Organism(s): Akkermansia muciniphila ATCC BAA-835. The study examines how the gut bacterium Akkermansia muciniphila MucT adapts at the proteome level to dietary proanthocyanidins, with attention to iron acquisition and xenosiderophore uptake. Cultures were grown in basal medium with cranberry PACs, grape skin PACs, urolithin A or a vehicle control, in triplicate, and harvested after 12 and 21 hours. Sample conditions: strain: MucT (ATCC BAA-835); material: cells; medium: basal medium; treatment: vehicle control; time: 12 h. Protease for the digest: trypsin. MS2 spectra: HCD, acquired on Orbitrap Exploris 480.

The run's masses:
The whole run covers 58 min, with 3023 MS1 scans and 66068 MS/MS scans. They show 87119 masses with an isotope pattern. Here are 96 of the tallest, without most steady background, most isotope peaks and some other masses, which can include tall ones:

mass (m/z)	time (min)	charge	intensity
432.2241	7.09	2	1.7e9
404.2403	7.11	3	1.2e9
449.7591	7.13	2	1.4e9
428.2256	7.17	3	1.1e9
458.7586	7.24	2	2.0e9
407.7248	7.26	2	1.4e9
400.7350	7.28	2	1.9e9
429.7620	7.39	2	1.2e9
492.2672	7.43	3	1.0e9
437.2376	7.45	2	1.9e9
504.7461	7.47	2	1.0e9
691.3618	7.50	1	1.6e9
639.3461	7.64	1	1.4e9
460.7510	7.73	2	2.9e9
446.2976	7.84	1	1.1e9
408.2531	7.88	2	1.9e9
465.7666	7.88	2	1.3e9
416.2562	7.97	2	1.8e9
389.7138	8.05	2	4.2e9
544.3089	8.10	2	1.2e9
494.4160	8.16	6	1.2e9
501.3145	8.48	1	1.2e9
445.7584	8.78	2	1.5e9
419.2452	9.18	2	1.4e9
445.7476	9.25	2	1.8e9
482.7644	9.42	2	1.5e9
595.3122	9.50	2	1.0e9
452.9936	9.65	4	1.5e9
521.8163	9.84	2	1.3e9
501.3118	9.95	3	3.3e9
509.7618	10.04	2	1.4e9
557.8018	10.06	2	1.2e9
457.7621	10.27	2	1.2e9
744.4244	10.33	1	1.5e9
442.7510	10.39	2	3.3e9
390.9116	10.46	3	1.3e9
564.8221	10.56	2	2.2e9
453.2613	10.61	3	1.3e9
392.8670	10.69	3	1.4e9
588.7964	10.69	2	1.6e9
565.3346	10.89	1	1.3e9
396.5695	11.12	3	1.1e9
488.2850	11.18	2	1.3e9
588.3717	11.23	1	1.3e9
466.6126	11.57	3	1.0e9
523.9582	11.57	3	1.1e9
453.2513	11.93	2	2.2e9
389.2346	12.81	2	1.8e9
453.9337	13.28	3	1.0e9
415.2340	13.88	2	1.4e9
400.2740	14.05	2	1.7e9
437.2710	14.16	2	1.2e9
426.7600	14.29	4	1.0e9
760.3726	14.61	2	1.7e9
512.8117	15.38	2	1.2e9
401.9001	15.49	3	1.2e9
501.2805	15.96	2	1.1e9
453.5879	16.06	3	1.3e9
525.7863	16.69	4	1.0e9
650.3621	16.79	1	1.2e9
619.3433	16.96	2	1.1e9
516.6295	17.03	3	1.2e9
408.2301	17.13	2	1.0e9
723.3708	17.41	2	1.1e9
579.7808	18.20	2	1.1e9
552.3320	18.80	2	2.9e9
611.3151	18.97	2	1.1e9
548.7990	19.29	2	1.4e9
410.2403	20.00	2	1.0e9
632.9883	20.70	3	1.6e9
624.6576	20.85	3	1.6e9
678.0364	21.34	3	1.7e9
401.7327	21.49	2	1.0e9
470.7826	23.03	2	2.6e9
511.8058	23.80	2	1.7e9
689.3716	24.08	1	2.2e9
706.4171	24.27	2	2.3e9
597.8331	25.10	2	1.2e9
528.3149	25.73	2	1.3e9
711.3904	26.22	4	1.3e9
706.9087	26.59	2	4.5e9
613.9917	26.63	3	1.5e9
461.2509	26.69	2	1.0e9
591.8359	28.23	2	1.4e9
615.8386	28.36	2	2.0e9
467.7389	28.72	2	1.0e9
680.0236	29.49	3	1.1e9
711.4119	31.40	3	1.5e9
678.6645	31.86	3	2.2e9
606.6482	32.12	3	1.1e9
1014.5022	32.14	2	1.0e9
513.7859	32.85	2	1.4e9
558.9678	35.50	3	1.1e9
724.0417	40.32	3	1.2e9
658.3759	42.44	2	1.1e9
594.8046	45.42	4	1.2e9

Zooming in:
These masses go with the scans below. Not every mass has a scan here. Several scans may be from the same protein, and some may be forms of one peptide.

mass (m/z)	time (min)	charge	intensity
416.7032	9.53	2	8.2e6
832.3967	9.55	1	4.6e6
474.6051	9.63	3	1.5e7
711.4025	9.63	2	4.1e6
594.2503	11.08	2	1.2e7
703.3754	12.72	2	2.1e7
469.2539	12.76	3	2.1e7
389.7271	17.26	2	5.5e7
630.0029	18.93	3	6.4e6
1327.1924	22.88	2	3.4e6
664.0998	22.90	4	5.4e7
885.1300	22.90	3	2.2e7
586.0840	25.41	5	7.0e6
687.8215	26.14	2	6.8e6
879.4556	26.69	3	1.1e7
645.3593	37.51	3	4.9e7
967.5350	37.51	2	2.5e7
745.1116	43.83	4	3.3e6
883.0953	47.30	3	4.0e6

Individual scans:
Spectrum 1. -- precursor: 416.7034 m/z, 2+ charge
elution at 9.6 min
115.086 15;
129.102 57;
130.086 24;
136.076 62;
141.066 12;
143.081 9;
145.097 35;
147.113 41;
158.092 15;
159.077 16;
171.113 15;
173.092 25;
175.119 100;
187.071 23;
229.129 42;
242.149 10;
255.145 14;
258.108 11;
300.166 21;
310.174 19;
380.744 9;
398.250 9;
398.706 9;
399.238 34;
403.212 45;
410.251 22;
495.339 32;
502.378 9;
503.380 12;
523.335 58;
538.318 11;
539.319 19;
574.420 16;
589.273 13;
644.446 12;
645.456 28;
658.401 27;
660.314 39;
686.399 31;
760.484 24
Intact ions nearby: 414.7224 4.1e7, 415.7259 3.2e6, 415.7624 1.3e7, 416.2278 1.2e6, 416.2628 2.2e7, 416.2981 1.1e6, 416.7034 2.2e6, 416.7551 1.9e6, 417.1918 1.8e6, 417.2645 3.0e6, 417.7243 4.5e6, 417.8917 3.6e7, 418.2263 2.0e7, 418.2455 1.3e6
Peaks accounted for: y1 = 175.119 | y3 = 403.212 | y5 = 589.273 | y6 = 660.314 | b2 = 173.092 | y1-NH3 = 158.092 | a2 = 145.097 | int(AAD) = 258.108
Sequences that fit:
1) TAAADPMR | confident, 99%
Protein: Uncharacterized protein (Amuc_2123, B2UPQ4)

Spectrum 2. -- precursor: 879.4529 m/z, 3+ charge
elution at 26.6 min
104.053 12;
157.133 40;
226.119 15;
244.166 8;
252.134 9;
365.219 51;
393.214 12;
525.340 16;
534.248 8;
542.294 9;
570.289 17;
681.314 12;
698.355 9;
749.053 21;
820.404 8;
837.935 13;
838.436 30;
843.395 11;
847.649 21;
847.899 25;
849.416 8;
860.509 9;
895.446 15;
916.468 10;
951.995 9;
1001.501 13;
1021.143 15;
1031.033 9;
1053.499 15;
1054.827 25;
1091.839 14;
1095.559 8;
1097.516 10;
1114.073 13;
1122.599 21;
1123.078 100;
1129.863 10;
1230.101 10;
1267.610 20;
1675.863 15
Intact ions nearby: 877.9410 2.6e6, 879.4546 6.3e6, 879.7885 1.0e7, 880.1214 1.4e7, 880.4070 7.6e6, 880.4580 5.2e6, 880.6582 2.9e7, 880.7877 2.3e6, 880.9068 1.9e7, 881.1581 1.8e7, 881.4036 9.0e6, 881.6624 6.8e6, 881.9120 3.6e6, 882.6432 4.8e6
Peaks accounted for: y2 = 244.166 | y5 = 525.340 | y16 2+ = 837.935 | b4 = 393.214 | y23-NH3 2+ = 1114.073 | a3 = 252.134 | a4 = 365.219
Sequences that fit:
1) (pyro)-QPAIPSSAAGVPHTSAYSAPHTPLAPK | possible, 60%
Protein: Uncharacterized protein (Amuc_2123, B2UPQ4), if the peptide is right

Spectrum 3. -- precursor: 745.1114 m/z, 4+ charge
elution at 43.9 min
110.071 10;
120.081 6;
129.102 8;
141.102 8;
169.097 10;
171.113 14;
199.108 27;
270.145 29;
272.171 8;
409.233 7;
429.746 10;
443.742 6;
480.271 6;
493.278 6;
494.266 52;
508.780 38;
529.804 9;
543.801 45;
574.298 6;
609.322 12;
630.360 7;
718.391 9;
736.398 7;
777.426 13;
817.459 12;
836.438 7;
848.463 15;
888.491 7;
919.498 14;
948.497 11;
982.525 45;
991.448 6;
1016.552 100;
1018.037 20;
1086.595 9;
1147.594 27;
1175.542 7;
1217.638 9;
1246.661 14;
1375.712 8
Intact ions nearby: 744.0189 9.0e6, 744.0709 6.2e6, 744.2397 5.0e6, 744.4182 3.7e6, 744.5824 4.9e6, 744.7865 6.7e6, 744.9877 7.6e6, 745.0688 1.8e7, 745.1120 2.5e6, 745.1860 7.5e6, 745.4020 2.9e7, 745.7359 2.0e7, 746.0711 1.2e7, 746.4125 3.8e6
Peaks accounted for: b8 2+ = 429.746 | immonium F = 120.081
Sequences that fit:
1) DSKFALVPLCDGFDFPVGKPDGNGYYR | possible, 45%
Protein: Peptidase M23 (Amuc_0391, B2UNB8), if the peptide is right
Likely also present: TPAPVAALHEVMPAAFNELVR (3+, m/z 745.07): b2 = 199.108 | b3 = 270.145 | y5 = 630.360 | y6 = 777.426 | y7 = 848.463 | y8 = 919.498 | y9 = 1016.552 | b11 = 1086.595 | y10 = 1147.594 | b12 = 1217.638 | y11 = 1246.661 | y12 = 1375.712

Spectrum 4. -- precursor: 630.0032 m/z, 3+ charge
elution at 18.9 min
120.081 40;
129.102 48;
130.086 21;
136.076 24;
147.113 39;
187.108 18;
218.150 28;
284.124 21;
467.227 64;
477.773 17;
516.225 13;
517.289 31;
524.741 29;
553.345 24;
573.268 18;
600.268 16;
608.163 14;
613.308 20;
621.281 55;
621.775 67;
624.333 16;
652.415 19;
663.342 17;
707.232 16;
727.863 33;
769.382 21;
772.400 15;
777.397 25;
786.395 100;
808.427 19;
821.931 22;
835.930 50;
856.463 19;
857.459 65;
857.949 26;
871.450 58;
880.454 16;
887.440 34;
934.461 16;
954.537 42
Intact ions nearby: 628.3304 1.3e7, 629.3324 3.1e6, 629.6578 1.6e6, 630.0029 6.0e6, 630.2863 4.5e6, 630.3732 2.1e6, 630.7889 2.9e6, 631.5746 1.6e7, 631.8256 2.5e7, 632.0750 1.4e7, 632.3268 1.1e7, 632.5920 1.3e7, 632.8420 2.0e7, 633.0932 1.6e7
Peaks accounted for: y1 = 147.113 | y2 = 218.150 | y9 = 954.537 | y9 2+ = 477.773 | b8 = 934.461 | b14 2+ = 786.395 | b15 2+ = 835.930 | b16 2+ = 871.450 | y1-H2O = 129.102 | y1-NH3 = 130.086 | b7-H2O = 769.382 | b14-H2O 2+ = 777.397 | precursor-NH3 3+ = 624.333 | immonium F = 120.081
Sequences that fit:
1) REEALSTFPGRTPEVAK | probable, 90%
Protein: Uncharacterized protein (Amuc_2123, B2UPQ4)

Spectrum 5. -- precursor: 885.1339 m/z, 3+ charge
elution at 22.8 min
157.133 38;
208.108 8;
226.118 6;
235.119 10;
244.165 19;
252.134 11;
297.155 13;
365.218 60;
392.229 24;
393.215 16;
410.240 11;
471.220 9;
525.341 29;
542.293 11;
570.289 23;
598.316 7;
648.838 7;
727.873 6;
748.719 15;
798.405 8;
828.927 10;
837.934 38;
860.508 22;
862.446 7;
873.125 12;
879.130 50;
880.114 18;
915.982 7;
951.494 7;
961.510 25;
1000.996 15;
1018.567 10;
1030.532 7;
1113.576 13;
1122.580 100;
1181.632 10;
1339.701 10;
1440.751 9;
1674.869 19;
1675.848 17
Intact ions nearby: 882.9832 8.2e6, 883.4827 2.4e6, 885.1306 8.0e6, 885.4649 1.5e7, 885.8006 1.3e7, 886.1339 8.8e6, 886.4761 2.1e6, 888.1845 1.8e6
Peaks accounted for: y2 = 244.165 | y5 = 525.341 | y8 = 860.508 | y10 = 1018.567 | y11 = 1181.632 | y13 = 1339.701 | y14 = 1440.751 | y16 = 1674.869 | y16 2+ = 837.934 | y18 2+ = 915.982 | y19 2+ = 951.494 | y21 2+ = 1030.532 | y23 2+ = 1122.580 | b2 = 226.118 | b3 = 297.155 | b4 = 410.240 | y16-H2O 2+ = 828.927 | y23-H2O 2+ = 1113.576 | b2-H2O = 208.108 | b4-H2O = 392.229 | b4-NH3 = 393.215 | b10-H2O = 862.446 | b11-H2O = 961.510 | b13-H2O 2+ = 598.316 | b14-H2O 2+ = 648.838 | b16-H2O 2+ = 727.873 | precursor-H2O 3+ = 879.130 | int(PH) = 235.119 | int(PSSAAG) = 471.220
Sequences that fit:
1) QPAIPSSAAGVPHTSAYSAPHTPLAPK | confident, 99%
Protein: Uncharacterized protein (Amuc_2123, B2UPQ4)

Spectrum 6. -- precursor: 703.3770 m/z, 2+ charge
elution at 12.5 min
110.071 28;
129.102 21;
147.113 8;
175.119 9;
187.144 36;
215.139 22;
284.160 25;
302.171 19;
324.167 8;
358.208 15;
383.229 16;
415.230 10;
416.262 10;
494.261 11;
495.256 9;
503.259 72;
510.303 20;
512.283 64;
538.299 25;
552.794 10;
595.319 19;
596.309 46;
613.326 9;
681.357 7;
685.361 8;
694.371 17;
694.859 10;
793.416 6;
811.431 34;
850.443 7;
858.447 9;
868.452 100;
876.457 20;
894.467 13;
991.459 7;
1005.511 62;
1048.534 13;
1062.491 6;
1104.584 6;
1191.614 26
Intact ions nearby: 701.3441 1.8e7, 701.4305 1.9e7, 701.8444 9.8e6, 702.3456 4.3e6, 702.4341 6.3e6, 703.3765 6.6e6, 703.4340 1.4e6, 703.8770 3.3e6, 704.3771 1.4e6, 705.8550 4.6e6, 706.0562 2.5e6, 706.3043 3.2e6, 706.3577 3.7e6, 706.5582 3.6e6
Peaks accounted for: y1 = 147.113 | y3 = 358.208 | y4 = 415.230 | y5 = 512.283 | y6 = 613.326 | y8 = 811.431 | y9 = 868.452 | y10 = 1005.511 | y10 2+ = 503.259 | y11 = 1104.584 | y11 2+ = 552.794 | y12 = 1191.614 | y12 2+ = 596.309 | b2 = 215.139 | b3 = 302.171 | b5 = 538.299 | b6 = 595.319 | b8 = 793.416 | b9 = 894.467 | b11 = 1048.534 | y1-H2O = 129.102 | y5-NH3 = 495.256 | y9-H2O = 850.443 | b3-H2O = 284.160 | b4-H2O = 383.229 | b9-H2O = 876.457 | a2 = 187.144 | a5 = 510.303 | precursor-H2O 2+ = 694.371 | precursor-NH3 2+ = 694.859 | int(SVH) = 324.167 | immonium H = 110.071
Sequences that fit:
1) TISVHGPTTPGPNK | confident, 99%
Protein: Uncharacterized protein (Amuc_2123, B2UPQ4)

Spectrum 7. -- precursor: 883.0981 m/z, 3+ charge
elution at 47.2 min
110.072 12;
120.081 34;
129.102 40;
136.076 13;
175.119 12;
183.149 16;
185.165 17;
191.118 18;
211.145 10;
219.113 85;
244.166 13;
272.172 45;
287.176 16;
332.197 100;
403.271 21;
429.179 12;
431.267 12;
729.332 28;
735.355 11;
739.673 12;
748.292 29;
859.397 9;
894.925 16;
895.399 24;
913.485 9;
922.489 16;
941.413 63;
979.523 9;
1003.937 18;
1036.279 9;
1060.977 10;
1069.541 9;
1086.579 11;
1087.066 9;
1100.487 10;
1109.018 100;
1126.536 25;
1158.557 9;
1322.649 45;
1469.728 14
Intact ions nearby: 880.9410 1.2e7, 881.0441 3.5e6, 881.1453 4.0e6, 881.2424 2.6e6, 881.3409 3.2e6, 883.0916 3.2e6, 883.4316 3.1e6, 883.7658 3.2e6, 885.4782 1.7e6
Peaks accounted for: y1 = 175.119 | y6 = 729.332 | y8 = 941.413 | y10 = 1126.536 | y12 = 1322.649 | y13 = 1469.728 | y13 2+ = 735.355 | y16 2+ = 894.925 | y18 2+ = 1003.937 | y20 2+ = 1109.018 | y21 2+ = 1158.557 | b2 = 219.113 | b3 = 332.197 | b4 = 431.267 | y20-NH3 2+ = 1100.487 | a2 = 191.118 | a4 = 403.271 | int(PL-CO) = 183.149 | int(PL) = 211.145 | int(PLCD) = 429.179 | immonium F = 120.081 | immonium Y = 136.076
Sequences that fit:
1) FALVPLCDGFDFPVGKPDGNGYYR | probable, 90%
Protein: Peptidase M23 (Amuc_0391, B2UNB8)

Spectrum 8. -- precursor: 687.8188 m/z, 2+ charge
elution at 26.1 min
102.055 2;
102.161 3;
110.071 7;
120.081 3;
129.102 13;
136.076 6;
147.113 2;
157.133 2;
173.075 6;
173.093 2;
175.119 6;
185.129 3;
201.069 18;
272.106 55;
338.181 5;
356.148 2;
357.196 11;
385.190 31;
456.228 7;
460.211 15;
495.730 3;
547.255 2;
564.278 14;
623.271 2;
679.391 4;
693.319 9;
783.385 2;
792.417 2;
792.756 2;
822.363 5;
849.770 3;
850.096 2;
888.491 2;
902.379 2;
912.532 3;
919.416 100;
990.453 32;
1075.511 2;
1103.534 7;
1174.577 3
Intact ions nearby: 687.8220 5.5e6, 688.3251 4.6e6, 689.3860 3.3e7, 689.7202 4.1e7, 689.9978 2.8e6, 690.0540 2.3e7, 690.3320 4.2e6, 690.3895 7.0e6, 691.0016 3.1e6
Peaks accounted for: y1 = 175.119 | y2 = 338.181 | y4 = 564.278 | y5 = 693.319 | y6 = 822.363 | y7 = 919.416 | y7 2+ = 460.211 | y8 = 990.453 | y8 2+ = 495.730 | y9 = 1103.534 | y10 = 1174.577 | b2 = 201.069 | b3 = 272.106 | b4 = 385.190 | b5 = 456.228 | y4-NH3 = 547.255 | a2 = 173.075 | a4 = 357.196 | int(AL-CO) = 157.133 | int(AL) = 185.129 | int(PEE) = 356.148 | immonium E = 102.055 | immonium Y = 136.076
Sequences that fit:
1) (+26)-CAALAPEEPEYR | probable, 90%
Protein: Uncharacterized protein (Amuc_2123, B2UPQ4)

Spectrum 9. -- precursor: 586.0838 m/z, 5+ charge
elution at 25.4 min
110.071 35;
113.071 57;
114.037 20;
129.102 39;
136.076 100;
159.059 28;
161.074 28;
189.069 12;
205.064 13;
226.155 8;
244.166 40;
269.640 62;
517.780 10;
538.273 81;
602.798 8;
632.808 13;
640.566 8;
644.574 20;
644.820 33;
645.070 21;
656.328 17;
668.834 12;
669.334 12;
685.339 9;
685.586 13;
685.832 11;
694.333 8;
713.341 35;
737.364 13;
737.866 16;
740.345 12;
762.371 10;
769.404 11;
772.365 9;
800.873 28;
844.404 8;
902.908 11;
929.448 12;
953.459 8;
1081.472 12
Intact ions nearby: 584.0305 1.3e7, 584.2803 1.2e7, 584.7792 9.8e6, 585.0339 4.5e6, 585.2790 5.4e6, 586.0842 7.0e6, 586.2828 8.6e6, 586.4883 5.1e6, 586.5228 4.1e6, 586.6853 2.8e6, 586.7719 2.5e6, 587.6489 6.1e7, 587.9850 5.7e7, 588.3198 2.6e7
Peaks accounted for: y2 = 244.166 | y9 = 953.459 | y12 2+ = 632.808 | b2 = 189.069 | y1-H2O = 129.102 | y2-H2O = 226.155 | y14-H2O 2+ = 762.371 | a2 = 161.074 | immonium H = 110.071 | immonium Y = 136.076
Sequences that fit:
1) GMYPAHLHVELHYNPDVNCGHQGIPK | possible, 60%
Protein: Peptidase M23 (Amuc_0391, B2UNB8), if the peptide is right

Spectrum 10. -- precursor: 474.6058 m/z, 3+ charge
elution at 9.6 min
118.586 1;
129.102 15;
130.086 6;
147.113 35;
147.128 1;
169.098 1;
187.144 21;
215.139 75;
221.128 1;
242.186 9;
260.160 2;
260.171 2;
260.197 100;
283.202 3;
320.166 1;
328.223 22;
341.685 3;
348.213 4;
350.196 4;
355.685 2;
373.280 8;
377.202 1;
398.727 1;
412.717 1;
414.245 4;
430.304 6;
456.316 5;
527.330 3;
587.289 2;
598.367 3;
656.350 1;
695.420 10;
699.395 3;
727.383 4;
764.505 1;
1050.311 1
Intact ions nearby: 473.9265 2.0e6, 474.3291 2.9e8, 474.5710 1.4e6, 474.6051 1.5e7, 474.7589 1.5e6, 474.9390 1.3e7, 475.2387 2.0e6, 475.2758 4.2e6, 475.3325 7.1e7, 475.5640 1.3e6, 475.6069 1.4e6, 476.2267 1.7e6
Peaks accounted for: y5 = 527.330 | y6 = 598.367 | y7 = 695.420 | y7 2+ = 348.213 | b3 = 414.245 | b6 = 656.350 | b7 = 727.383 | b6-NH3 2+ = 320.166 | b7-NH3 2+ = 355.685
Sequences that fit:
1) RKEGNAAPAIAAPR | probable, 90%
Protein: Uncharacterized protein (Amuc_2123, B2UPQ4)

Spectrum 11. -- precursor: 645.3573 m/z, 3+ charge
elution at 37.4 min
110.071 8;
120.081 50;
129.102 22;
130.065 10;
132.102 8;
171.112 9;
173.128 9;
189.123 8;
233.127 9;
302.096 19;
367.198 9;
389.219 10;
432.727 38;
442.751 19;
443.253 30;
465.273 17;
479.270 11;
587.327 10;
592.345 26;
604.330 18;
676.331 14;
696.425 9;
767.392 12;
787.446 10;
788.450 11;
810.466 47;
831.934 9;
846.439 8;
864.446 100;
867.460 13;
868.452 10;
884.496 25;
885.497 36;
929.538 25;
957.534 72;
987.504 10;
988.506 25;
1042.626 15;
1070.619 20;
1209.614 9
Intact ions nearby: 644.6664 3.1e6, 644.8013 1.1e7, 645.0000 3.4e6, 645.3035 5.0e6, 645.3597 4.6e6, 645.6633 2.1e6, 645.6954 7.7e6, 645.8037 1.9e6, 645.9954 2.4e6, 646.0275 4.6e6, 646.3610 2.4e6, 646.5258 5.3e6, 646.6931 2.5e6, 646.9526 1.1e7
Peaks accounted for: y1 = 132.102 | y2 = 189.123 | y6 = 604.330 | y7 = 767.392 | y8 = 864.446 | y8 2+ = 432.727 | b6 = 696.425 | b8 = 810.466 | b9 = 957.534 | b9 2+ = 479.270 | b10 = 1070.619 | y2-H2O = 171.112 | y8-H2O = 846.439 | a9 = 929.538 | a10 = 1042.626 | int(PYK) = 389.219 | int(PYKGTE) = 676.331 | immonium F = 120.081
Sequences that fit:
1) MVRVPIGGFLPYKGTEGL | probable, 90%
Protein: Peptidase M23 (Amuc_0391, B2UNB8)

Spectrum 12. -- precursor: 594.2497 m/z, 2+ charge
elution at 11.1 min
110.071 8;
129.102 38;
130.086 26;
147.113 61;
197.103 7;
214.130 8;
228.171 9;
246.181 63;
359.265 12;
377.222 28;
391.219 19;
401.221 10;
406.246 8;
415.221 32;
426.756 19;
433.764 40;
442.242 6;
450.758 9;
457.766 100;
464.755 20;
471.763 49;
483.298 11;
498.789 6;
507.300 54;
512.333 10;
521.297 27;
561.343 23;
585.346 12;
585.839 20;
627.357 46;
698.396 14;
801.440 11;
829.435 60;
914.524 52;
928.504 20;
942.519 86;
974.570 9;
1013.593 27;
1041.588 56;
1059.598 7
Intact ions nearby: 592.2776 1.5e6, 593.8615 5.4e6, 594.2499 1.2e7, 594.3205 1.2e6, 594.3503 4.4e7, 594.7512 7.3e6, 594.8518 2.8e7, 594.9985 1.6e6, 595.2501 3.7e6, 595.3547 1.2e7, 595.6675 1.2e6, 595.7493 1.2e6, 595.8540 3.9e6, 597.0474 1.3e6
Peaks accounted for: y1 = 147.113 | y1-H2O = 129.102 | y1-NH3 = 130.086 | immonium H = 110.071
Sequences that fit:
1) HMGEDWNGNK | possible, 60%
Protein: Peptidase M23 (Amuc_0391, B2UNB8), if the peptide is right
Likely also present: GRIGKDAMIVK (2+, m/z 594.35): b2 = 214.130 | y2 = 246.181 | y3 = 359.265 | b5 = 512.333 | y5 = 561.343 | b6 = 627.357 | b7 = 698.396 | b8 = 829.435 | b9 = 942.519 | y9 = 974.570 | b10 = 1041.588

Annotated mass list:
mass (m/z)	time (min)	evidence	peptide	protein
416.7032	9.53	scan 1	TAAADPMR	Uncharacterized protein (B2UPQ4)
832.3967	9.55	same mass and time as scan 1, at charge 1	TAAADPMR	Uncharacterized protein (B2UPQ4)
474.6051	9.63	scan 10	RKEGNAAPAIAAPR	Uncharacterized protein (B2UPQ4)
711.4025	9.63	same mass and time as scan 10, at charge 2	RKEGNAAPAIAAPR	Uncharacterized protein (B2UPQ4)
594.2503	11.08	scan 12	HMGEDWNGNK (uncertain)	Peptidase M23 (B2UNB8), if the peptide is right
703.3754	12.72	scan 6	TISVHGPTTPGPNK	Uncharacterized protein (B2UPQ4)
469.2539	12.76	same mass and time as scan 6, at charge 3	TISVHGPTTPGPNK	Uncharacterized protein (B2UPQ4)
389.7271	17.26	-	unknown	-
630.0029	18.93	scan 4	REEALSTFPGRTPEVAK	Uncharacterized protein (B2UPQ4)
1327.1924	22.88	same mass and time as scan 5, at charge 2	QPAIPSSAAGVPHTSAYSAPHTPLAPK	Uncharacterized protein (B2UPQ4)
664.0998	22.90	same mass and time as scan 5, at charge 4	QPAIPSSAAGVPHTSAYSAPHTPLAPK	Uncharacterized protein (B2UPQ4)
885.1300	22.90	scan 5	QPAIPSSAAGVPHTSAYSAPHTPLAPK	Uncharacterized protein (B2UPQ4)
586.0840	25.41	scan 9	GMYPAHLHVELHYNPDVNCGHQGIPK (uncertain)	Peptidase M23 (B2UNB8), if the peptide is right
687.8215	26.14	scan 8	(+26)-CAALAPEEPEYR	Uncharacterized protein (B2UPQ4)
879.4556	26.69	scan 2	(pyro)-QPAIPSSAAGVPHTSAYSAPHTPLAPK (uncertain)	Uncharacterized protein (B2UPQ4), if the peptide is right
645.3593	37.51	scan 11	MVRVPIGGFLPYKGTEGL	Peptidase M23 (B2UNB8)
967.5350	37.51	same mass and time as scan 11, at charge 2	MVRVPIGGFLPYKGTEGL	Peptidase M23 (B2UNB8)
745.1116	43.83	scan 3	DSKFALVPLCDGFDFPVGKPDGNGYYR (only a guess)	Peptidase M23 (B2UNB8), if the peptide is right
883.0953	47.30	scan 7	FALVPLCDGFDFPVGKPDGNGYYR	Peptidase M23 (B2UNB8)

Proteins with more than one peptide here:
- Scans 1, 4, 5, 6, 8 and 10: 6 peptides of Uncharacterized protein (Amuc_2123, B2UPQ4). These scans cover residues 94-110, 118-144, 151-164 and 172-205 of its 516 residues. Scan 2 may belong here too.
- Scans 7 and 11: 2 peptides of Peptidase M23 (Amuc_0391, B2UNB8). These scans cover residues 35-58 and 208-225 of its 225 residues. Scans 3, 9 and 12 may belong here too.